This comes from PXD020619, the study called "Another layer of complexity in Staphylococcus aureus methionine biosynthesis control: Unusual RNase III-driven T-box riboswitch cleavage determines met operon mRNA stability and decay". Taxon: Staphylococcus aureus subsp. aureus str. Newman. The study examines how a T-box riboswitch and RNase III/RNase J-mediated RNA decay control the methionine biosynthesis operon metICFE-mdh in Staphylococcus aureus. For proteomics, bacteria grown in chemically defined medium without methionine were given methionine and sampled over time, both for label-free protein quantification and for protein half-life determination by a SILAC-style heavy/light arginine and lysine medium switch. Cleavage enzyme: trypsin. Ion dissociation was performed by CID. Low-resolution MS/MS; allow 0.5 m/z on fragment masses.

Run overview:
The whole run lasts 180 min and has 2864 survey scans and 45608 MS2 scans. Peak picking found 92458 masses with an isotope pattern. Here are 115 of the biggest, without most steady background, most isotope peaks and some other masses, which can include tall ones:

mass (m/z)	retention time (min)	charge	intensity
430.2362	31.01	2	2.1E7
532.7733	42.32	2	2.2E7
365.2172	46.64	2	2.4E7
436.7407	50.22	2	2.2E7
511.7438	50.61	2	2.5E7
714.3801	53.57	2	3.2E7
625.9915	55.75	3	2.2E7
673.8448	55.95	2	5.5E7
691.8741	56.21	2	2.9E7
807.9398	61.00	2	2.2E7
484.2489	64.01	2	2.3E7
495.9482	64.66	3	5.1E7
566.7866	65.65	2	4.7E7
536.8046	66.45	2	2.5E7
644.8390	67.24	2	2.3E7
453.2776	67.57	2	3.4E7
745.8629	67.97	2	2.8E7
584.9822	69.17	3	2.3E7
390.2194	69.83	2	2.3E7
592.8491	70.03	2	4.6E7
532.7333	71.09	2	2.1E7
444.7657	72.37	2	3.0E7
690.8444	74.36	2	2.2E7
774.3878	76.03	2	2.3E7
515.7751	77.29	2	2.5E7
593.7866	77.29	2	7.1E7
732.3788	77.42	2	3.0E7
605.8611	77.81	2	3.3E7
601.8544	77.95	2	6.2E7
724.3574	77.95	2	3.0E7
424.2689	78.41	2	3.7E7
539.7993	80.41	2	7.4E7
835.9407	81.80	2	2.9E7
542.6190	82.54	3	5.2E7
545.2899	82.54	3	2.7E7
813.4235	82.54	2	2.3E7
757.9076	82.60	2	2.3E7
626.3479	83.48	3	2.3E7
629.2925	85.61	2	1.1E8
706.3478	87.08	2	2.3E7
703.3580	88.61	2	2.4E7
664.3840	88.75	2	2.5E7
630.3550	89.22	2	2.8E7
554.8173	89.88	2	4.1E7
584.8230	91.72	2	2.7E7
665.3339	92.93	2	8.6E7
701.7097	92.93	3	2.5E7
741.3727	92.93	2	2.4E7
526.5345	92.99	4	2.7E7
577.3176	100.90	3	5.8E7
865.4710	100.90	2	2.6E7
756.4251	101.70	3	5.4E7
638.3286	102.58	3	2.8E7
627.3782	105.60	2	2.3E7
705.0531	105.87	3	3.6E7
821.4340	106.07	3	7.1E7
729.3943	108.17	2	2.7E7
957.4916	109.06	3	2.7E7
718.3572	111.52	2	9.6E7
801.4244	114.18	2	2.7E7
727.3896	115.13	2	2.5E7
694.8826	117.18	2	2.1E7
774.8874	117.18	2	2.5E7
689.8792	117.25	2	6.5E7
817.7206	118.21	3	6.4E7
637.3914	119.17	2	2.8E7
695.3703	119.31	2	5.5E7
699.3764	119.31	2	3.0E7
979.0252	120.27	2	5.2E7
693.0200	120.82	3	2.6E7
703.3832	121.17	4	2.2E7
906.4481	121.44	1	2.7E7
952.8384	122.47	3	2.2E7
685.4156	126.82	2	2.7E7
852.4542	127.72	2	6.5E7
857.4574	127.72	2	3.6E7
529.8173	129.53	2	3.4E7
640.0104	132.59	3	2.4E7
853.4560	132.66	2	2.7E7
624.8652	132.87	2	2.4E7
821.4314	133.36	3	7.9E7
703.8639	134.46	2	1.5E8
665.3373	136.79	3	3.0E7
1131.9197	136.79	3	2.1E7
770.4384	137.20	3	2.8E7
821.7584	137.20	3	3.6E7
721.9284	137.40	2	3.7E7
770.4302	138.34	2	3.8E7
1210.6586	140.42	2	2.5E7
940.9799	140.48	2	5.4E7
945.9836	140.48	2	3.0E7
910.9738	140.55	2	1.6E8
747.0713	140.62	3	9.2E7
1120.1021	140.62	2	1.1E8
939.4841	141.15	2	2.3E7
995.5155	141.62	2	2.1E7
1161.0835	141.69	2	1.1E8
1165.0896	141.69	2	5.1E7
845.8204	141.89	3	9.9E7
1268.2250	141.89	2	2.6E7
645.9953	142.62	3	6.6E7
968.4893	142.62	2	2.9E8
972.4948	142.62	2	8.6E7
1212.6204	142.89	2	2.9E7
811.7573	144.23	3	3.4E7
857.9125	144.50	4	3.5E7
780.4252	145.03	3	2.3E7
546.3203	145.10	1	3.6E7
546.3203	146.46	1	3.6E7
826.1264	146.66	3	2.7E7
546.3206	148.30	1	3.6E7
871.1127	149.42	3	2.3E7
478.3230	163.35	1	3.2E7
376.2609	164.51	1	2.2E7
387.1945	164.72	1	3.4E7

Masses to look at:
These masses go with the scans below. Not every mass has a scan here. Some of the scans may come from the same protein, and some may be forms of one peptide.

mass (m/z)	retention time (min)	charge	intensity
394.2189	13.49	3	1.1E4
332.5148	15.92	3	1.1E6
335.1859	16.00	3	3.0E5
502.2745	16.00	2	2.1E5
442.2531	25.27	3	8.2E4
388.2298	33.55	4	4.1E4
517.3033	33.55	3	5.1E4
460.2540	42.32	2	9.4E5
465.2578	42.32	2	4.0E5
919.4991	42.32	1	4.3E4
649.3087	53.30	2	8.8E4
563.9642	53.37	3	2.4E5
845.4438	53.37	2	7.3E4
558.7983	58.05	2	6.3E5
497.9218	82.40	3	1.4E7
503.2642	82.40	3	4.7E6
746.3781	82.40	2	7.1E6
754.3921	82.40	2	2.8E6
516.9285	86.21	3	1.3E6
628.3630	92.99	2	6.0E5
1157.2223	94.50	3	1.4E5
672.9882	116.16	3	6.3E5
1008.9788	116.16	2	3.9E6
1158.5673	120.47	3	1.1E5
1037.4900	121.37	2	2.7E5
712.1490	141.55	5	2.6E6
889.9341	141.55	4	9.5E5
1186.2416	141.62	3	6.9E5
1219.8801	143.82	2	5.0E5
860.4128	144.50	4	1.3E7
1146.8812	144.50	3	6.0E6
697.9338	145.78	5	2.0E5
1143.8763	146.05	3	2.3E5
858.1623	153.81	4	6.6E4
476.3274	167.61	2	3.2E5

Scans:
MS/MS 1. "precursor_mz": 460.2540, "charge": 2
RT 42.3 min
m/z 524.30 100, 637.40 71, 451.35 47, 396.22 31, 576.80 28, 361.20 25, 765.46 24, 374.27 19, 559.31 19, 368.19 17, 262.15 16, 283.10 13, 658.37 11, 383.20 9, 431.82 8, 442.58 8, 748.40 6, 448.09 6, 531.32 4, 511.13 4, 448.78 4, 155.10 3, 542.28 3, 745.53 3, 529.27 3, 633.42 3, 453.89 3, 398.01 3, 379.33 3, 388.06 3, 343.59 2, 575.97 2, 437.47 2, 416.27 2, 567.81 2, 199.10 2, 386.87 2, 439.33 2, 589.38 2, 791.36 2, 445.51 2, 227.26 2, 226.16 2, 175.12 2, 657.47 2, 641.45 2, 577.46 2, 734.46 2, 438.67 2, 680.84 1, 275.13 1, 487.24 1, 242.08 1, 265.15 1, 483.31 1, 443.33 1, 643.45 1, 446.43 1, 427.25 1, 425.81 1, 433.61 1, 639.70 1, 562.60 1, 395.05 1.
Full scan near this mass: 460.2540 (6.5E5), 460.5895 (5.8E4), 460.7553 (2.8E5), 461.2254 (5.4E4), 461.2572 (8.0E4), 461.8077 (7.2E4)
Interpretation: GPQIYVSR (near certain)
Peak annotations: 262.15 is y2; 361.20 is y3; 524.30 is y4; 637.40 is y5; 765.46 is y6; 383.20 is y6(2+); 431.82 is y7(2+); 155.10 is b2; 283.10 is b3; 396.22 is b4; 559.31 is b5; 658.37 is b6; 745.53 is b7; 748.40 is y6-17; 374.27 is y6-18(2+); 542.28 is b5-17; 368.19 is a4; 531.32 is a5; 451.35 is precursor-18(2+)

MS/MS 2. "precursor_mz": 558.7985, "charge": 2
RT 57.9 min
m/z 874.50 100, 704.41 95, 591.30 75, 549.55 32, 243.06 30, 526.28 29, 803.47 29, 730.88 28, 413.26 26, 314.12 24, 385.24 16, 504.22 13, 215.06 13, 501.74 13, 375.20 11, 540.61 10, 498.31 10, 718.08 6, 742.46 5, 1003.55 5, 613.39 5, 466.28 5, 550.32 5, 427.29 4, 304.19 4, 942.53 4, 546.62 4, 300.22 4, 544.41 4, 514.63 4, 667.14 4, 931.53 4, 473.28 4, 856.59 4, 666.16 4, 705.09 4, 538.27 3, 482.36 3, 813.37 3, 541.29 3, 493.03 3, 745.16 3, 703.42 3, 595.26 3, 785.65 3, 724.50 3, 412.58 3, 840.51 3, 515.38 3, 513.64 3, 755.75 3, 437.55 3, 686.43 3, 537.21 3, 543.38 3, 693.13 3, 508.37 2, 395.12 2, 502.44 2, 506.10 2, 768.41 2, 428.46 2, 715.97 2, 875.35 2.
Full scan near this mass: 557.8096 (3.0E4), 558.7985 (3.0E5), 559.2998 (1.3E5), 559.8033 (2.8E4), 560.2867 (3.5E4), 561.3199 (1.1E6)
Interpretation: IEAVLSEAER (near certain)
Peak annotations: 304.19 is y2; 375.20 is y3; 504.22 is y4; 591.30 is y5; 704.41 is y6; 803.47 is y7; 874.50 is y8; 1003.55 is y9; 243.06 is b2; 314.12 is b3; 413.26 is b4; 526.28 is b5; 613.39 is b6; 742.46 is b7; 813.37 is b8; 942.53 is b9; 686.43 is y6-18; 508.37 is b5-18; 724.50 is b7-18; 215.06 is a2; 385.24 is a4; 498.31 is a5; 549.55 is precursor-18(2+); 875.35 is y8 13C

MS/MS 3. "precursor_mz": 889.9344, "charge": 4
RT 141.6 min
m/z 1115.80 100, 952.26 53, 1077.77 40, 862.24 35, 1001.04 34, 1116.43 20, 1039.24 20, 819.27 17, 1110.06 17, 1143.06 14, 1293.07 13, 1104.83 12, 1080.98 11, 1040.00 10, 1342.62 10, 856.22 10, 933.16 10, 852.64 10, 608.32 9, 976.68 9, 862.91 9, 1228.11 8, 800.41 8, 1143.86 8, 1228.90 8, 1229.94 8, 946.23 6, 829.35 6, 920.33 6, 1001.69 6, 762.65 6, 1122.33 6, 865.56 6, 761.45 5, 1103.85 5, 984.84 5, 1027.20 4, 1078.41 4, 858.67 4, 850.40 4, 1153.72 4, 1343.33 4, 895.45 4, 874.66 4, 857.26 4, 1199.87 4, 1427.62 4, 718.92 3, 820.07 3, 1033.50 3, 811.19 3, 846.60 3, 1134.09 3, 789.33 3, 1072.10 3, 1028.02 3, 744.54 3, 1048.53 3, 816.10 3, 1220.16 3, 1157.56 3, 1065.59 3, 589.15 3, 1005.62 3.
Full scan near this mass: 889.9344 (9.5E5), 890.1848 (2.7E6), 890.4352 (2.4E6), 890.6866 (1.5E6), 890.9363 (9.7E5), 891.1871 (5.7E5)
Interpretation: VLNDDFGLVEGLMTTIHAYTGDQNTQDAPHRK (near certain)
Peak annotations: 608.32 is y5; 976.68 is y17(2+); 1027.20 is y18(2+); 1143.06 is y20(2+); 1199.87 is y21(2+); 800.41 is y21(3+); 1228.11 is y22(2+); 819.27 is y22(3+); 1293.07 is y23(2+); 862.24 is y23(3+); 1342.62 is y24(2+); 933.16 is y25(3+); 1001.04 is y27(3+); 1039.24 is y28(3+); 761.45 is b7; 1048.53 is y9-18; 952.26 is y8 or y26(3+); 1077.77 is y19(2+) or y29(3+); 1115.80 is y30(3+) or b21-18(2+)

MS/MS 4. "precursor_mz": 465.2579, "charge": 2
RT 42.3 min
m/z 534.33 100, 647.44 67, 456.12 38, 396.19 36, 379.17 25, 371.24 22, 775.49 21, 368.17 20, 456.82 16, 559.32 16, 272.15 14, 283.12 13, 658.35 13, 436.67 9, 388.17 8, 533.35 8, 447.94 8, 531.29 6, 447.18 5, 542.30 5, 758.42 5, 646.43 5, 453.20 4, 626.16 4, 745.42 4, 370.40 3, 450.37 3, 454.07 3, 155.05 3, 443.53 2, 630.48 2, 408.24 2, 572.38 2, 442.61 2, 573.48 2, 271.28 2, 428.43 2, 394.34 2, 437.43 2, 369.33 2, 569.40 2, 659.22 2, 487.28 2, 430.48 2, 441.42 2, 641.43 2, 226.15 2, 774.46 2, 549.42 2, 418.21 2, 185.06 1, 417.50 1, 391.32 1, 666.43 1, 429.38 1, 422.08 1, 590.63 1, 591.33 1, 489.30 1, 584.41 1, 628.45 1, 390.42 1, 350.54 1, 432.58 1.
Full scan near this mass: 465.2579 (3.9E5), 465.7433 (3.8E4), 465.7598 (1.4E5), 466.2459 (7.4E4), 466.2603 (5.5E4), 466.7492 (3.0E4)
Against scan 1, the neutral mass is about 10.01 Da heavier. The peaks in common include that scan's b2, b3, b4, b5, b6 and b7. Shifted by that mass: that scan's y2 to 272.15, y3 to 371.24, y4 to 534.33, y5 to 647.44, y6 to 775.49.
Interpretation: GPQIYVSR[Label:13C(6)15N(4)] (near certain)
Peak annotations: 272.15 is y2; 371.24 is y3; 534.33 is y4; 647.44 is y5; 775.49 is y6; 388.17 is y6(2+); 436.67 is y7(2+); 155.05 is b2; 283.12 is b3; 396.19 is b4; 559.32 is b5; 658.35 is b6; 745.42 is b7; 758.42 is y6-17; 379.17 is b4-17; 542.30 is b5-17; 531.29 is a5; 456.12 is precursor-18(2+); 659.22 is b6 13C

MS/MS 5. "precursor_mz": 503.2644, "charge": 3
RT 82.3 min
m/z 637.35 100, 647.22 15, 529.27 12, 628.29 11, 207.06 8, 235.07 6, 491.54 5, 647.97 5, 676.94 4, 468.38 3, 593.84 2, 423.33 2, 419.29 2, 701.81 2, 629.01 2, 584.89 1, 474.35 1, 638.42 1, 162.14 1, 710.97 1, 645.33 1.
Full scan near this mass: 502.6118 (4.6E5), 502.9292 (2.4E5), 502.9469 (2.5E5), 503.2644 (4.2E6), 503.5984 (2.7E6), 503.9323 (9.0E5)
Interpretation: SFSEPDASK[Label:13C(6)15N(2)]LPWK[Label:13C(6)15N(2)] (near certain)
Peak annotations: 529.27 is y9(2+); 593.84 is y10(2+); 637.35 is y11(2+); 235.07 is b2; 628.29 is y11-18(2+); 207.06 is a2

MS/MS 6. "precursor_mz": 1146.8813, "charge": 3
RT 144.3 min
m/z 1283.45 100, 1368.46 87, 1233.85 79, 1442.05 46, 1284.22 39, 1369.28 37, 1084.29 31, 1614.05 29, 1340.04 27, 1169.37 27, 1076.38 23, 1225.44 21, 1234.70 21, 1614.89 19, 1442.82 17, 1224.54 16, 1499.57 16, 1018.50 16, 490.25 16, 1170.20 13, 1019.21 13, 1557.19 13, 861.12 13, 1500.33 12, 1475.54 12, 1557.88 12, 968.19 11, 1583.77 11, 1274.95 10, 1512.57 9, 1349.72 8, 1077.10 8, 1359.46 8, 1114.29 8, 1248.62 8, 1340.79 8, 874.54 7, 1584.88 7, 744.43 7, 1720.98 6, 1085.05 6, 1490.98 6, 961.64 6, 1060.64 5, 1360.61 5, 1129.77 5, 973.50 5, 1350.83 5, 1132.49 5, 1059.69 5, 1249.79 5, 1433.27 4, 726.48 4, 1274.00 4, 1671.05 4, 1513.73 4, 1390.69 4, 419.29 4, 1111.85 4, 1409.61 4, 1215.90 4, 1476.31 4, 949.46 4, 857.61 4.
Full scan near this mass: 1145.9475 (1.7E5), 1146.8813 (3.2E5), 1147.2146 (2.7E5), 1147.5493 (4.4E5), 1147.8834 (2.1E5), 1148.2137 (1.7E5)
Against scan 3, the neutral mass is about 118.09 Da lighter. Shifted by that mass, divided by the ion's charge: scan 3's y5 to 490.25 (y4 here), y18(2+) to 968.19 (y17(2+) here), y20(2+) to 1084.29 (y19(2+) here), y22(2+) to 1169.37 (y21(2+) here), y23(2+) to 1233.85 (y22(2+) here).
Interpretation: VLNDDFGLVEGLMTTIHAYTGDQNTQDAPHR[Label:13C(6)15N(4)] (near certain)
Peak annotations: 419.29 is y3; 490.25 is y4; 1248.62 is y11; 1349.72 is y12; 1512.57 is y13; 1583.77 is y14; 1720.98 is y15; 861.12 is y15(2+); 968.19 is y17(2+); 1018.50 is y18(2+); 1084.29 is y19(2+); 1169.37 is y21(2+); 1233.85 is y22(2+); 1283.45 is y23(2+); 1340.04 is y24(2+); 1368.46 is y25(2+); 1442.05 is y26(2+); 961.64 is y26(3+); 1499.57 is y27(2+); 1557.19 is y28(2+); 1614.05 is y29(2+); 874.54 is b8; 973.50 is b9; 1475.54 is b27(2+); 1224.54 is y22-18(2+); 744.43 is b7-17; 1076.38 is y9 or y29(3+); 1359.46 is y25-18(2+) or y25-17(2+); 1249.79 is y11 13C; 1350.83 is y12 13C; 1513.73 is y13 13C; 1584.88 is y14 13C

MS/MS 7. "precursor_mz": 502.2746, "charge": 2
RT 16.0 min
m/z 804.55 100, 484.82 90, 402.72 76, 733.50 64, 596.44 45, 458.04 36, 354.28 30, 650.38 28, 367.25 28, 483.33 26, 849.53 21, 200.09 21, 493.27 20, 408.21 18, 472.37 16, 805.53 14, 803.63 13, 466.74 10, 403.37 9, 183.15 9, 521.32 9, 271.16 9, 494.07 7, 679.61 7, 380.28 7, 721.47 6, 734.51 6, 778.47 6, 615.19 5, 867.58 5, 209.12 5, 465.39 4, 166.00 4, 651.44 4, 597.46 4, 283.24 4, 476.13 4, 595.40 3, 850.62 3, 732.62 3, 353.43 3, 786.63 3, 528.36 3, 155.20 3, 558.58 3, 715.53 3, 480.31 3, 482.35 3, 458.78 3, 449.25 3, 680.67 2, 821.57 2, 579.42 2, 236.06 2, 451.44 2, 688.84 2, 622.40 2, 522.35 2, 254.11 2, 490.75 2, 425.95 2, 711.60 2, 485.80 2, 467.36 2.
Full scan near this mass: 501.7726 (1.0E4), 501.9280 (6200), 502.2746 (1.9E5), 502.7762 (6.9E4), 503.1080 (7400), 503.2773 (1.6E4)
Interpretation: AQAHIEAGAK[Label:13C(6)15N(2)] (near certain)
Peak annotations: 155.20 is y1; 283.24 is y3; 354.28 is y4; 483.33 is y5; 596.44 is y6; 733.50 is y7; 367.25 is y7(2+); 804.55 is y8; 402.72 is y8(2+); 466.74 is y9(2+); 200.09 is b2; 271.16 is b3; 408.21 is b4; 521.32 is b5; 650.38 is b6; 721.47 is b7; 778.47 is b8; 849.53 is b9; 209.12 is y2-17; 465.39 is y5-18; 579.42 is y6-17; 715.53 is y7-18; 458.04 is y9-18(2+); 183.15 is b2-17; 380.28 is a4; 493.27 is precursor-18(2+); 522.35 is b5 13C; 597.46 is y6 13C; 651.44 is b6 13C; 734.51 is y7 13C; 805.53 is y8 13C; 850.62 is b9 13C

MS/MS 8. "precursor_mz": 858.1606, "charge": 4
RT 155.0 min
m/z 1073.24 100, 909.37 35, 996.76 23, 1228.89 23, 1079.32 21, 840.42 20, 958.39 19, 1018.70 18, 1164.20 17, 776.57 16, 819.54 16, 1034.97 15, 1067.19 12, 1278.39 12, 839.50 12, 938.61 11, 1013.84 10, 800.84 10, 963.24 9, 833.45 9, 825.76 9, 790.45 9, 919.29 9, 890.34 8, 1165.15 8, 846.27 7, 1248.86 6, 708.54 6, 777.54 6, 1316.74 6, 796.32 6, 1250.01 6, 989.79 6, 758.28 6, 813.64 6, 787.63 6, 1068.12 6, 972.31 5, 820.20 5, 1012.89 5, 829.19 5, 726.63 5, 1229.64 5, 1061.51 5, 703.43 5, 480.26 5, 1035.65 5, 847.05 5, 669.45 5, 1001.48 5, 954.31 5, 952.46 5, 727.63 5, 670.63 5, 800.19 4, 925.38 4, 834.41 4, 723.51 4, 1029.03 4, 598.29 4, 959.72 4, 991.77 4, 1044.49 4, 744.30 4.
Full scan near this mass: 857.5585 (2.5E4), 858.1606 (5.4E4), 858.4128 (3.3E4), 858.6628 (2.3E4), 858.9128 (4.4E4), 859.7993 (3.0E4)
Interpretation: VLNDDFGLVEGLMTTIHAYTGDQNTQDAPHR picked at isotope +1 (very likely)
Peak annotations: 480.26 is y4; 723.51 is y6; 938.61 is y8; 963.24 is y17(2+); 1013.84 is y18(2+); 1079.32 is y19(2+); 1164.20 is y21(2+); 776.57 is y21(3+); 1228.89 is y22(2+); 819.54 is y22(3+); 1278.39 is y23(2+); 890.34 is y24(3+); 909.37 is y25(3+); 958.39 is y26(3+); 996.76 is y27(3+); 1034.97 is y28(3+); 1073.24 is y29(3+); 744.30 is b7-17

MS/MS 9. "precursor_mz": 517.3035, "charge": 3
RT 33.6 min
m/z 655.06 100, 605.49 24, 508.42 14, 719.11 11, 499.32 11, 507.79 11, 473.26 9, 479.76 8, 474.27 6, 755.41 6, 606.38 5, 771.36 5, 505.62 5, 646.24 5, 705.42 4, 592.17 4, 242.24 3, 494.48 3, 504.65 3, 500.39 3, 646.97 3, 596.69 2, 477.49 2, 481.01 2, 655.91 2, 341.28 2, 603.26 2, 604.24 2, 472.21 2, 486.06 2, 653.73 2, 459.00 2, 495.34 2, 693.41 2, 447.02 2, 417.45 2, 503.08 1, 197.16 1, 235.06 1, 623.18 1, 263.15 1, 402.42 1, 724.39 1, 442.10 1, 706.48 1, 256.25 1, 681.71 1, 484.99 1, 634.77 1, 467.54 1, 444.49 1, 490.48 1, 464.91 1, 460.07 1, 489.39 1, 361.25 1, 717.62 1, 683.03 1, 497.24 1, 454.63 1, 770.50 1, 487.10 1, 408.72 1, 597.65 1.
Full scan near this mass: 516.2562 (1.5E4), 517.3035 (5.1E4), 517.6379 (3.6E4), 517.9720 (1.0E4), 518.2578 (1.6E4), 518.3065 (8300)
Interpretation: IKVYVNKVEQTTK (near certain)
Peak annotations: 705.42 is y6; 605.49 is y10(2+); 655.06 is y11(2+); 719.11 is y12(2+); 479.76 is y12(3+); 242.24 is b2; 341.28 is b3; 473.26 is b8(2+); 706.48 is y6 13C

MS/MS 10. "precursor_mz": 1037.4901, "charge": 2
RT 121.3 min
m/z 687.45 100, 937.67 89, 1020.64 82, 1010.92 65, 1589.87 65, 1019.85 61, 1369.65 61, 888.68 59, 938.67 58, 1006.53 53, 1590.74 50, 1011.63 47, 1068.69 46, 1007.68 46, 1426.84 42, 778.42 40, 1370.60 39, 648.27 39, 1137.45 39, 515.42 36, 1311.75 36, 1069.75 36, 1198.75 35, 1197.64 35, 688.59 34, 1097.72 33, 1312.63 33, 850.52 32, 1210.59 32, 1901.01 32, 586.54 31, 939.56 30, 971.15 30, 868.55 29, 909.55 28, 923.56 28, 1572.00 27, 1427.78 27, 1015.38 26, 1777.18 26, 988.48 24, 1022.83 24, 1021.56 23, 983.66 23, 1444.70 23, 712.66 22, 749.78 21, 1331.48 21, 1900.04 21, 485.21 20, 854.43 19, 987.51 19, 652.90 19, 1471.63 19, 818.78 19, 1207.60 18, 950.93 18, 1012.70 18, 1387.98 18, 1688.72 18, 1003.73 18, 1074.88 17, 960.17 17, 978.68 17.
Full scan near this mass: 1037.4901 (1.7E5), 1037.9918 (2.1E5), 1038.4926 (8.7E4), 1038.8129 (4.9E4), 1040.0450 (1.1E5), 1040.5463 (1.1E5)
Interpretation: [Carbamidomethyl]-VAAWYDNEMSYTAQLVR (likely)
Peak annotations: 515.42 is y4; 586.54 is y5; 687.45 is y6; 850.52 is y7; 937.67 is y8; 1068.69 is y9; 1197.64 is y10; 1311.75 is y11; 1426.84 is y12; 1589.87 is y13; 888.68 is y14(2+); 485.21 is b4; 648.27 is b5; 1006.53 is b8; 1137.45 is b9; 1900.04 is b16; 988.48 is b8-18; 1207.60 is b10-17; 1369.65 is b11-18; 1471.63 is b12-17; 688.59 is y6 13C; 938.67 is y8 13C; 1069.75 is y9 13C; 1312.63 is y11 13C; 1370.60 is b11-18 13C; 1427.78 is y12 13C; 1590.74 is y13 13C

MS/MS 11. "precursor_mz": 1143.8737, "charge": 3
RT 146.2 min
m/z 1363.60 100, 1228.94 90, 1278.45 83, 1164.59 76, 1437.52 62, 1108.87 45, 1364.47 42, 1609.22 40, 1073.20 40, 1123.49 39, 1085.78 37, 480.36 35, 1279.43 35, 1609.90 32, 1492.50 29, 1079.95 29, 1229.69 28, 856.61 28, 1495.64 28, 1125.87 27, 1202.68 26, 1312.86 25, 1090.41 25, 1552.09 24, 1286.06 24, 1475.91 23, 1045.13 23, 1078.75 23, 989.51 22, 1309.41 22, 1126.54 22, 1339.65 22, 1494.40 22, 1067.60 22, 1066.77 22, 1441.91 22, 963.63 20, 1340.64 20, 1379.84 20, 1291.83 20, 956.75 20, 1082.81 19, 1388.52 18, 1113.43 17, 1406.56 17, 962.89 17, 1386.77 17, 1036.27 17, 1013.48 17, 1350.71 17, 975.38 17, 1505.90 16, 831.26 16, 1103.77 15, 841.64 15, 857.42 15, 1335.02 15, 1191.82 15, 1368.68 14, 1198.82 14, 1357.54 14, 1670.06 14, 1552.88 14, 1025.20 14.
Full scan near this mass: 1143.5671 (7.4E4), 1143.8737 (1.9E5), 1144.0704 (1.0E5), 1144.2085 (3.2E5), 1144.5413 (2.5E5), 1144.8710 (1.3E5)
Relative to scan 6, the neutral mass is about 9.02 Da lighter. Recurring here: that scan's b27(2+). Shifted by that mass, divided by the ion's charge: scan 6's y15(2+) to 856.61, y17(2+) to 963.63, y21(2+) to 1164.59, y22(2+) to 1228.94, y23(2+) to 1278.45.
Interpretation: VLNDDFGLVEGLMTTIHAYTGDQN[Deamidated]TQDAPHR (toss-up); VLNDDFGLVEGLMTTIHAYTGDQNTQ[Deamidated]DAPHR (long shot); VLNDDFGLVEGLMTTIHAYTGDQ[Deamidated]NTQDAPHR (long shot)
Peak annotations under the best match: 480.36 is y4; 1067.60 is y9; 856.61 is y15(2+); 963.63 is y17(2+); 1164.59 is y21(2+); 1228.94 is y22(2+); 1278.45 is y23(2+); 1335.02 is y24(2+); 1363.60 is y25(2+); 1437.52 is y26(2+); 1552.09 is y28(2+); 1609.22 is y29(2+); 1073.20 is y29(3+); 1475.91 is b27(2+); 1079.95 is y19(2+) or b30-18(3+)

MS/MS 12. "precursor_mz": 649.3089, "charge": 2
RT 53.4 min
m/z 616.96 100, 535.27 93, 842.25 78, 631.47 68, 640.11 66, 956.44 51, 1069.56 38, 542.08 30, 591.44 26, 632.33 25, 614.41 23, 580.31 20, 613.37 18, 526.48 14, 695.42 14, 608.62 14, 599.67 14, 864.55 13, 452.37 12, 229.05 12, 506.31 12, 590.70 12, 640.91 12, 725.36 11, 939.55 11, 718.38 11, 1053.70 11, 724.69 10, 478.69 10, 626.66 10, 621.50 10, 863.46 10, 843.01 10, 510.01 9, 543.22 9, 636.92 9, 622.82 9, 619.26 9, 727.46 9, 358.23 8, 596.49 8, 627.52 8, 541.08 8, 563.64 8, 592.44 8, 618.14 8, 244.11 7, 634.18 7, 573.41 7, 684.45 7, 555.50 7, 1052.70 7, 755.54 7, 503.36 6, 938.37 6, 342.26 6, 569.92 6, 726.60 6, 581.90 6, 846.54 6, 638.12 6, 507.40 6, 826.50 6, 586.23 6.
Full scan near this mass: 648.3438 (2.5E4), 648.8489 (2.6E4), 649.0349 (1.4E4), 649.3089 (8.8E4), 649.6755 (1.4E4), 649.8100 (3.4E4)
Interpretation: VELNM[Oxidation]DQGTFK (near certain)
Peak annotations: 452.37 is y4; 580.31 is y5; 695.42 is y6; 842.25 is y7; 956.44 is y8; 478.69 is y8(2+); 1069.56 is y9; 535.27 is y9(2+); 229.05 is b2; 342.26 is b3; 718.38 is b6; 846.54 is b7; 938.37 is y8-18; 586.23 is b5-17; 640.11 is precursor-18(2+)

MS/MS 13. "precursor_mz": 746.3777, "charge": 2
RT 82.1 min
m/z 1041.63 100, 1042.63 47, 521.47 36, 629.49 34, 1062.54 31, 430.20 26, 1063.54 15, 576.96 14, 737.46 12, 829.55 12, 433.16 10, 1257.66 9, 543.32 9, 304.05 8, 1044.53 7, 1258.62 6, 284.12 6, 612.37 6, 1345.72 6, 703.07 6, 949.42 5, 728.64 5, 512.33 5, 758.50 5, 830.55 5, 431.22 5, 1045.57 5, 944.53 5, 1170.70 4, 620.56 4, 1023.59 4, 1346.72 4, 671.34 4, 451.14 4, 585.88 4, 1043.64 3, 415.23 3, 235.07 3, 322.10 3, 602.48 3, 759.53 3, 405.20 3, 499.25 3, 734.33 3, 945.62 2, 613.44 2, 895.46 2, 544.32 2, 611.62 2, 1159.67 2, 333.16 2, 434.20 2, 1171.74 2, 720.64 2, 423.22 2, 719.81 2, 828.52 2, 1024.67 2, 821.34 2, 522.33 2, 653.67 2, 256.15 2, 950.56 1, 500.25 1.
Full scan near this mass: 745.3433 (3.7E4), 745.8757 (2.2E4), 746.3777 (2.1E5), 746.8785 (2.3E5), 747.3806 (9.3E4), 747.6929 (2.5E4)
Against scan 5, this peptide measures about 16.03 Da lighter. Shared peaks include scan 5's b2. Shifted by that mass, divided by the ion's charge: scan 5's y9(2+) to 521.47, y10(2+) to 585.88, y11(2+) to 629.49.
Interpretation: SFSEPDASKLPWK (near certain)
Peak annotations: 430.20 is y3; 543.32 is y4; 671.34 is y5; 758.50 is y6; 829.55 is y7; 415.23 is y7(2+); 944.53 is y8; 1041.63 is y9; 521.47 is y9(2+); 1170.70 is y10; 585.88 is y10(2+); 1257.66 is y11; 629.49 is y11(2+); 703.07 is y12(2+); 235.07 is b2; 322.10 is b3; 451.14 is b4; 734.33 is b7; 821.34 is b8; 949.42 is b9; 1062.54 is b10; 1159.67 is b11; 1345.72 is b12; 1023.59 is y9-18; 512.33 is y9-18(2+); 576.96 is y10-18(2+); 304.05 is b3-18; 433.16 is b4-18; 1044.53 is b10-18; 737.46 is precursor-18(2+); 431.22 is y3 13C; 434.20 is b4-18 13C; 544.32 is y4 13C; 759.53 is y6 13C; 830.55 is y7 13C; 945.62 is y8 13C; 950.56 is b9 13C; 1042.63 is y9 13C; 1063.54 is b10 13C; 1171.74 is y10 13C; 1258.62 is y11 13C; 1346.72 is b12 13C

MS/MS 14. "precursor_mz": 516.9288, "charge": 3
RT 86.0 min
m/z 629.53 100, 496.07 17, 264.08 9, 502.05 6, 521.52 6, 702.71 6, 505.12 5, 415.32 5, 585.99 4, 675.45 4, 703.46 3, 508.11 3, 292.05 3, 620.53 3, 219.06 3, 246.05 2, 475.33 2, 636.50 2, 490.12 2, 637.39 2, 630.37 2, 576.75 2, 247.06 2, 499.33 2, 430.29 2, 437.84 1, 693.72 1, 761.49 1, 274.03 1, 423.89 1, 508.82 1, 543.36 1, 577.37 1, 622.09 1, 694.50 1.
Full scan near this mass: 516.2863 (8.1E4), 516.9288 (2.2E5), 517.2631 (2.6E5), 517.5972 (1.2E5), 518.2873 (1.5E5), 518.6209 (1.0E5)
Compared with scan 13, this peptide measures about 57.02 Da heavier. Shared peaks include that scan's y7(2+), y9(2+), y10(2+), y11(2+) and y12(2+). Shifted by that mass: scan 13's b2 to 292.05, b4 to 508.11.
Interpretation: [Carbamidomethyl]-SFSEPDASKLPWK (likely)
Peak annotations: 415.32 is y7(2+); 521.52 is y9(2+); 585.99 is y10(2+); 629.53 is y11(2+); 702.71 is y12(2+); 292.05 is b2; 508.11 is b4; 490.12 is b4-18; 264.08 is a2

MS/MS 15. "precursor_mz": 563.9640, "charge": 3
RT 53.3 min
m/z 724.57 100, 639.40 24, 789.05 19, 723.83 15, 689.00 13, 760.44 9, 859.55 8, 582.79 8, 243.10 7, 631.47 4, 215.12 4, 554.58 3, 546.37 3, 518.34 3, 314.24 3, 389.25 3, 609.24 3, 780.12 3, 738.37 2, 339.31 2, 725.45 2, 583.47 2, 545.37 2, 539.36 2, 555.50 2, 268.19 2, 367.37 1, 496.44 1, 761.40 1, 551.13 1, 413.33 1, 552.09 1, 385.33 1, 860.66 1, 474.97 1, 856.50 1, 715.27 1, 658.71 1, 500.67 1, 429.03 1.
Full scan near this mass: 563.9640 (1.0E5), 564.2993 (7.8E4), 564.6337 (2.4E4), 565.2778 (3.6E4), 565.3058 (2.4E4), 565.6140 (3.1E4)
Interpretation: IEAVLSEAER[Label:13C(6)15N(4)]SPNEK[Label:13C(6)15N(2)] (near certain)
Peak annotations: 582.79 is y10(2+); 389.25 is y10(3+); 639.40 is y11(2+); 689.00 is y12(2+); 724.57 is y13(2+); 789.05 is y14(2+); 243.10 is b2; 314.24 is b3; 859.55 is y7-18; 780.12 is y14-18(2+); 215.12 is a2; 860.66 is y7-18 13C

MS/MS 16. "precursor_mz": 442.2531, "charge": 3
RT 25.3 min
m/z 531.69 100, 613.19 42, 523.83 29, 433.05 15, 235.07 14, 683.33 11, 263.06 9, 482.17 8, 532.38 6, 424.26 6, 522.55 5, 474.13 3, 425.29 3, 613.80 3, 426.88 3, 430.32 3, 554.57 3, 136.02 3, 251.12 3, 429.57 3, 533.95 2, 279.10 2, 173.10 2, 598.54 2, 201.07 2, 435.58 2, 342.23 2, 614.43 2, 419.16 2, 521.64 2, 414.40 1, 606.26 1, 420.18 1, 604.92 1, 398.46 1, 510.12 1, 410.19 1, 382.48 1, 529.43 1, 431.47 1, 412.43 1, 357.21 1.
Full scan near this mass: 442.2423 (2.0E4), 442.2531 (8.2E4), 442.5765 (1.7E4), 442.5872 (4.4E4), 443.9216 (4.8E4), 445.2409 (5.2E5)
Interpretation: VYVNK[Label:13C(6)15N(2)]VEQTTK[Label:13C(6)15N(2)] (near certain)
Peak annotations: 531.69 is y9(2+); 613.19 is y10(2+); 263.06 is b2; 235.07 is a2; 136.02 is Imm-Y

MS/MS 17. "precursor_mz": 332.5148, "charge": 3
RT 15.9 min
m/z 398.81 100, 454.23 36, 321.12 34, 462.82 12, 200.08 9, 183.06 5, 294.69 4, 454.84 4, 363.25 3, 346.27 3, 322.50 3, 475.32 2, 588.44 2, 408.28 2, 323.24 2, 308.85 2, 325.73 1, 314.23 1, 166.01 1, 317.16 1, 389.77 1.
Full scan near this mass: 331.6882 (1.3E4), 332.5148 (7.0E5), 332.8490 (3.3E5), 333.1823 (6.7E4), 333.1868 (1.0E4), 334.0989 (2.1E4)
Relative to scan 7, the neutral mass is about 8.01 Da lighter. Shared peaks include scan 7's b2 and b4. Shifted by that mass, divided by the ion's charge: that scan's y4 to 346.27, y5 to 475.32, y6 to 588.44, y7(2+) to 363.25, y8(2+) to 398.81.
Interpretation: AQAHIEAGAK (near certain)
Peak annotations: 346.27 is y4; 475.32 is y5; 588.44 is y6; 294.69 is y6(2+); 363.25 is y7(2+); 398.81 is y8(2+); 462.82 is y9(2+); 200.08 is b2; 408.28 is b4; 183.06 is b2-17

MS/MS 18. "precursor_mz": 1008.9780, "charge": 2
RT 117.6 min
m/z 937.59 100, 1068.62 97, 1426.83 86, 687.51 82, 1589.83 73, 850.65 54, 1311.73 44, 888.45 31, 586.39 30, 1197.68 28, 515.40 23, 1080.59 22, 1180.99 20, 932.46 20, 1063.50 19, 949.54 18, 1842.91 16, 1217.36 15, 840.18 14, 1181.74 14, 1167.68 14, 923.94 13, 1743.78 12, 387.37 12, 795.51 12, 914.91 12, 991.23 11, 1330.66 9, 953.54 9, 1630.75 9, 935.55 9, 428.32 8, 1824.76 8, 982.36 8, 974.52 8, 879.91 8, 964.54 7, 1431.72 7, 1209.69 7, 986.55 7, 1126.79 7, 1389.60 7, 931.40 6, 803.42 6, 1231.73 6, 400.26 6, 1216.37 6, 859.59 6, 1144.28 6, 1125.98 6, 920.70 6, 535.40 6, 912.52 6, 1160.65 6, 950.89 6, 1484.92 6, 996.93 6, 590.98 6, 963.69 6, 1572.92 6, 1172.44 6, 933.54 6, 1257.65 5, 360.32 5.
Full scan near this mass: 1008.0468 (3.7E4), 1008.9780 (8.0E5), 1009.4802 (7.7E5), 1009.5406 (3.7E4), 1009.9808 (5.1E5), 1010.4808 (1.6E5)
Interpretation: VAAWYDNEMSYTAQLVR (near certain)
Peak annotations: 387.37 is y3; 515.40 is y4; 586.39 is y5; 687.51 is y6; 850.65 is y7; 937.59 is y8; 1068.62 is y9; 1197.68 is y10; 1311.73 is y11; 1426.83 is y12; 1589.83 is y13; 795.51 is y13(2+); 888.45 is y14(2+); 923.94 is y15(2+); 428.32 is b4; 949.54 is b8; 1080.59 is b9; 1167.68 is b10; 1330.66 is b11; 1431.72 is b12; 1630.75 is b14; 1743.78 is b15; 1842.91 is b16; 920.70 is y8-17; 1572.92 is y13-17; 803.42 is b7-17; 931.40 is b8-18; 932.46 is b8-17; 1063.50 is b9-17; 400.26 is a4; 933.54 is b8-17 13C

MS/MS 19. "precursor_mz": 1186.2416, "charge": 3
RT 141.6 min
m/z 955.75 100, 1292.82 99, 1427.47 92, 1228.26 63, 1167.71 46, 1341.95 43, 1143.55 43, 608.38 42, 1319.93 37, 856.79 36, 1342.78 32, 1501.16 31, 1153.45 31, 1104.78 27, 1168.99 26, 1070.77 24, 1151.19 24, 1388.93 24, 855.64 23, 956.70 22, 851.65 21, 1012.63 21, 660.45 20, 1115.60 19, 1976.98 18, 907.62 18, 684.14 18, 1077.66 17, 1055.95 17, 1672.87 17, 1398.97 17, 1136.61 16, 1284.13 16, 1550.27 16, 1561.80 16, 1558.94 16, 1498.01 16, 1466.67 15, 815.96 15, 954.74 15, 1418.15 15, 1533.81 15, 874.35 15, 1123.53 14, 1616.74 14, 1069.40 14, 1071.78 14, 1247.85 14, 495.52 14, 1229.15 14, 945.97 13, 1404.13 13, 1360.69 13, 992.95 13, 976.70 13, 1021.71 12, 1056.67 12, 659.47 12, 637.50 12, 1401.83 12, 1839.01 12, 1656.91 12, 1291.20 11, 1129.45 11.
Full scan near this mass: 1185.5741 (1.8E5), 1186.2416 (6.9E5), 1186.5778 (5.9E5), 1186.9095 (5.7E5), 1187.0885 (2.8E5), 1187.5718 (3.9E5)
The same neutral mass as scan 3, in a different charge state and at about the same time. The peaks in common include scan 3's y5, y17(2+), y22(2+) and y23(2+).
Interpretation: VLNDDFGLVEGLMTTIHAYTGDQNTQDAPHRK (near certain)
Peak annotations: 608.38 is y5; 684.14 is y12(2+); 815.96 is y14(2+); 1839.01 is y16; 976.70 is y17(2+); 1228.26 is y22(2+); 1292.82 is y23(2+); 1341.95 is y24(2+); 1398.97 is y25(2+); 1427.47 is y26(2+); 1501.16 is y27(2+); 1672.87 is y30(2+); 1153.45 is y31(3+); 874.35 is b8; 1077.66 is y19(2+) or y29(3+); 1115.60 is b21-18(2+) or y30(3+); 1418.15 is b26(2+) or y26-18(2+)

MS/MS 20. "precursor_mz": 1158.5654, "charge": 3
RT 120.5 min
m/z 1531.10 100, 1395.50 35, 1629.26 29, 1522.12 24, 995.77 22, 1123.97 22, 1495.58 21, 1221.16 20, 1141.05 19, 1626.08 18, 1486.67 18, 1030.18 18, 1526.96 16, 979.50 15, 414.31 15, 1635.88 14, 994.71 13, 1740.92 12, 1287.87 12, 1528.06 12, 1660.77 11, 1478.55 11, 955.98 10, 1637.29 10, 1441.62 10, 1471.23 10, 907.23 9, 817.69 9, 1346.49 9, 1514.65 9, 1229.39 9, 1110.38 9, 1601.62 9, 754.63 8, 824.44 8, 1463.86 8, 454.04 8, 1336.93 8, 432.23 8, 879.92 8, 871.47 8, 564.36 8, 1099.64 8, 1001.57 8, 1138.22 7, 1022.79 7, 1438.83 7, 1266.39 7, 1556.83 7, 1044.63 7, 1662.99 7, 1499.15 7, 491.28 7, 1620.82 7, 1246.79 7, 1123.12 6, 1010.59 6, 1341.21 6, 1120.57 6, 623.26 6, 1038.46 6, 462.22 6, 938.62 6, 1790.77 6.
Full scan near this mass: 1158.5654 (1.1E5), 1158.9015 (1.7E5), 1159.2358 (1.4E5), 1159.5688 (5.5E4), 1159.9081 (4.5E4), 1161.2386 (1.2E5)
Interpretation: [Delta:H(2)C(2)]-TIVFNTNHQELDGSETVVSGASC[Carbamidomethyl]TTNSLAPVAK (long shot)
Peak annotations: 414.31 is y4; 1001.57 is y10; 1463.86 is y15; 907.23 is b16(2+); 1287.87 is b24(2+); 1395.50 is b26(2+); 1531.10 is b29(2+); 1629.26 is b31(2+); 1478.55 is b13-17; 1486.67 is b28-17(2+) or b28-18(2+); 1495.58 is b13 or b28(2+)

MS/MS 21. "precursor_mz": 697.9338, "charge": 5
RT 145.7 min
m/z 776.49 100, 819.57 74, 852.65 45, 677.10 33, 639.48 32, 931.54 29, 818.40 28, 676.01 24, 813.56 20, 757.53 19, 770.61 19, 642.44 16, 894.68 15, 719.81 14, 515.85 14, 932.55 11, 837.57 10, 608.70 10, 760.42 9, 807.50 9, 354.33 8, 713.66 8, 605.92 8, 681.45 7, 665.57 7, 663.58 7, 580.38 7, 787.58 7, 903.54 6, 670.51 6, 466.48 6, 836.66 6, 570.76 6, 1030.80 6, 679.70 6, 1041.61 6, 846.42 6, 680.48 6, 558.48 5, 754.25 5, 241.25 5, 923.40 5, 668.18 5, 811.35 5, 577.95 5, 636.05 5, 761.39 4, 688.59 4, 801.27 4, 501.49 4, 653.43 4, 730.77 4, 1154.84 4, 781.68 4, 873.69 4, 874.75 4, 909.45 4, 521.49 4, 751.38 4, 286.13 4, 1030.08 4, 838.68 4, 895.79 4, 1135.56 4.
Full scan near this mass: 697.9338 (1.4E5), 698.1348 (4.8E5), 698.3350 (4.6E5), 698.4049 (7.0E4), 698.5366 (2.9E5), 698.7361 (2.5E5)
Interpretation: [Carbamidomethyl]-VLNDDFGLVEGLMTTIHAYTGDQNTQDAPHR (long shot)
Peak annotations: 642.44 is y17(3+); 676.01 is y18(3+); 719.81 is y19(3+); 1135.56 is y20(2+); 757.53 is y20(3+); 776.49 is y21(3+); 819.57 is y22(3+); 852.65 is y23(3+); 818.40 is b7; 931.54 is b8; 515.85 is b9(2+); 813.56 is y22-18(3+); 608.70 is y16(3+) or b11(2+); 932.55 is b8 13C

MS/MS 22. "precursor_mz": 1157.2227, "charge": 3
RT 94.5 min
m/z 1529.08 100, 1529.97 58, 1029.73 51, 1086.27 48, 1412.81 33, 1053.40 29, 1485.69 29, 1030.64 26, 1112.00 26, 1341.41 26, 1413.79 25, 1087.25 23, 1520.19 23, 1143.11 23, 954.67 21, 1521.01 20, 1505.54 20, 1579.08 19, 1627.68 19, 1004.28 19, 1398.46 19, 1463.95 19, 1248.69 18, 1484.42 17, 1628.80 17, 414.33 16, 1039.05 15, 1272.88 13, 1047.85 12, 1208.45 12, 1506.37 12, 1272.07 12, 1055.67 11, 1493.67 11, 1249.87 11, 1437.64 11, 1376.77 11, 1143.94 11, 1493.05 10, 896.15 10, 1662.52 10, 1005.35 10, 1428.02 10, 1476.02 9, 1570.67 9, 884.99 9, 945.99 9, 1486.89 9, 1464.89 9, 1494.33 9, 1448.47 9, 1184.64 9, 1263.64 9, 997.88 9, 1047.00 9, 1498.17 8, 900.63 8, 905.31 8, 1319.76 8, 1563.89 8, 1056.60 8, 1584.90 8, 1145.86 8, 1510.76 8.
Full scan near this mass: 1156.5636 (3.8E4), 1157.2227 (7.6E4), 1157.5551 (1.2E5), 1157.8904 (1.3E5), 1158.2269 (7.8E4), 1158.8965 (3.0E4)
Interpretation: TIVFNTNHQELDGSETVVSGASC[Carbamidomethyl]TTNSLAPVAK with a sodium ion in place of a proton (+21.982 Da); the site is not settled (very likely)
Peak annotations: 414.33 is y4; 900.63 is y9; 1248.69 is y12; 1319.76 is y13; 1376.77 is y14; 1463.95 is y15; 1029.73 is y21(2+); 1208.45 is y24(2+); 1272.07 is y25(2+); 1448.47 is y28(2+); 1505.54 is y29(2+); 1579.08 is y30(2+); 1086.27 is y31(3+); 1055.67 is b9; 1184.64 is b10; 1412.81 is b12; 905.31 is b16(2+); 954.67 is b17(2+); 1047.85 is b19(2+); 1112.00 is b21(2+); 1493.67 is b28(2+); 1529.08 is b29(2+); 1662.52 is b32(2+); 896.15 is b16-18(2+); 1484.42 is b28-18(2+); 1004.28 is b18(2+) or y29(3+); 1056.60 is b9 13C; 1249.87 is y12 13C; 1413.79 is b12 13C; 1464.89 is y15 13C

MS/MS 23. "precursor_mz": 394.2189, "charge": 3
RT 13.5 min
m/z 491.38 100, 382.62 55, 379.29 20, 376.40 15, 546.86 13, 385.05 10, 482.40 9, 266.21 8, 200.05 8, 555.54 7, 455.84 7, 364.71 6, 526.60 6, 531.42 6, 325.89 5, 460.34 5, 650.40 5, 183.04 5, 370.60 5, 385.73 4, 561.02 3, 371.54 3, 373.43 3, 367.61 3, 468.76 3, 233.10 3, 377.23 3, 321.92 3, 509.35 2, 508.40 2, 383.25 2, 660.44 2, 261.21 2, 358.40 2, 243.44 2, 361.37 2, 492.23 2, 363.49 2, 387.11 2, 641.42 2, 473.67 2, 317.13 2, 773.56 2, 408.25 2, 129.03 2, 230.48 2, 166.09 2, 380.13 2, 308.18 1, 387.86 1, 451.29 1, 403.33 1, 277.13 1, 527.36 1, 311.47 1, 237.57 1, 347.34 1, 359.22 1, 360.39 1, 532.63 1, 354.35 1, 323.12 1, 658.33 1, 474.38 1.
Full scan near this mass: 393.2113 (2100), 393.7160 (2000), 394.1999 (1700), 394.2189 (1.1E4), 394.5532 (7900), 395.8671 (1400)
Compared with scan 17, the neutral mass is about 185.11 Da heavier. The peaks in common include scan 17's b2. Shifted by that mass, divided by the ion's charge: scan 17's y4 to 531.42 (y5 here), y5 to 660.44 (y6 here), y7(2+) to 455.84 (y8(2+) here), y8(2+) to 491.38 (y9(2+) here), y9(2+) to 555.54 (y10(2+) here).
Interpretation: AQAHIEAGAK[Carbamidomethyl]K (likely)
Peak annotations: 460.34 is y4; 531.42 is y5; 266.21 is y5(2+); 660.44 is y6; 455.84 is y8(2+); 491.38 is y9(2+); 555.54 is y10(2+); 200.05 is b2; 261.21 is b5(2+); 650.40 is b6; 325.89 is b6(2+); 482.40 is y9-18(2+); 183.04 is b2-17

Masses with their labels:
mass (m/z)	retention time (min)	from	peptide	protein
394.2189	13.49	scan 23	AQAHIEAGAK[Carbamidomethyl]K (uncertain)	gapA, if the peptide is right
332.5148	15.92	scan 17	AQAHIEAGAK	gapA
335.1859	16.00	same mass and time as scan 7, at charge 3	AQAHIEAGAK[Label:13C(6)15N(2)]	gapA
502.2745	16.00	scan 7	AQAHIEAGAK[Label:13C(6)15N(2)]	gapA
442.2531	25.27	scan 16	VYVNK[Label:13C(6)15N(2)]VEQTTK[Label:13C(6)15N(2)]	nusA
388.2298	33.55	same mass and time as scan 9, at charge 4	IKVYVNKVEQTTK	nusA
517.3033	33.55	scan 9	IKVYVNKVEQTTK	nusA
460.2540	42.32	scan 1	GPQIYVSR	nusA
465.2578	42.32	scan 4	GPQIYVSR[Label:13C(6)15N(4)]	nusA
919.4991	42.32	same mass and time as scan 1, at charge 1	GPQIYVSR	nusA
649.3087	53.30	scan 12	VELNM[Oxidation]DQGTFK	nusA
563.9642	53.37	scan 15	IEAVLSEAER[Label:13C(6)15N(4)]SPNEK[Label:13C(6)15N(2)]	nusA
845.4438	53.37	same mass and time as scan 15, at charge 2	IEAVLSEAER[Label:13C(6)15N(4)]SPNEK[Label:13C(6)15N(2)]	nusA
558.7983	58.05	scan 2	IEAVLSEAER	nusA
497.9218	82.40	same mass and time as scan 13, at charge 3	SFSEPDASKLPWK	gapA
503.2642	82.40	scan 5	SFSEPDASK[Label:13C(6)15N(2)]LPWK[Label:13C(6)15N(2)]	gapA
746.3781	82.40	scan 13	SFSEPDASKLPWK	gapA
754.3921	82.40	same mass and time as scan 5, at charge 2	SFSEPDASK[Label:13C(6)15N(2)]LPWK[Label:13C(6)15N(2)]	gapA
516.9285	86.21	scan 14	[Carbamidomethyl]-SFSEPDASKLPWK (uncertain)	gapA, if the peptide is right
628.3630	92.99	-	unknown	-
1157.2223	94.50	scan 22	TIVFNTNHQELDGSETVVSGASC[Carbamidomethyl]TTNSLAPVAK with a sodium ion in place of a proton (+21.982 Da) (unlocalised)	gapA
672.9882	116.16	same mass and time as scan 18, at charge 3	VAAWYDNEMSYTAQLVR	gapA
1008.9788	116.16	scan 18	VAAWYDNEMSYTAQLVR	gapA
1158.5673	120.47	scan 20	[Delta:H(2)C(2)]-TIVFNTNHQELDGSETVVSGASC[Carbamidomethyl]TTNSLAPVAK (only a guess)	gapA, if the peptide is right
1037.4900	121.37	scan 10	[Carbamidomethyl]-VAAWYDNEMSYTAQLVR (uncertain)	gapA, if the peptide is right
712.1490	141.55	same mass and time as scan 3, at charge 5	VLNDDFGLVEGLMTTIHAYTGDQNTQDAPHRK	gapA
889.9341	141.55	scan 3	VLNDDFGLVEGLMTTIHAYTGDQNTQDAPHRK	gapA
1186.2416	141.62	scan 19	VLNDDFGLVEGLMTTIHAYTGDQNTQDAPHRK	gapA
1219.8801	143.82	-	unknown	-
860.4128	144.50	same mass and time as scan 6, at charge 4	VLNDDFGLVEGLMTTIHAYTGDQNTQDAPHR[Label:13C(6)15N(4)]	gapA
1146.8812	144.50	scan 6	VLNDDFGLVEGLMTTIHAYTGDQNTQDAPHR[Label:13C(6)15N(4)]	gapA
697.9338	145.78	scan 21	[Carbamidomethyl]-VLNDDFGLVEGLMTTIHAYTGDQNTQDAPHR (only a guess)	gapA, if the peptide is right
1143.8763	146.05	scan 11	VLNDDFGLVEGLMTTIHAYTGDQN[Deamidated]TQDAPHR (site uncertain)	gapA
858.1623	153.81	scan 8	VLNDDFGLVEGLMTTIHAYTGDQNTQDAPHR picked at isotope +1	gapA
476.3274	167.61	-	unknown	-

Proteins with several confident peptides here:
- Scans 1, 2, 4, 9, 12, 15 and 16: 6 peptides of Transcription termination/antitermination protein NusA (nusA, A0A0H3K8E2). These scans cover residues 48-58, 158-172 and 179-199 of its 391 residues.
- Scans 3, 5, 6, 7, 8, 11, 13, 17, 18, 19 and 22: 6 peptides of Glyceraldehyde-3-phosphate dehydrogenase (gapA, P0A038). These scans cover residues 74-86, 106-115, 129-193 and 310-326 of its 336 residues. Scans 10, 14, 20, 21 and 23 may belong here too.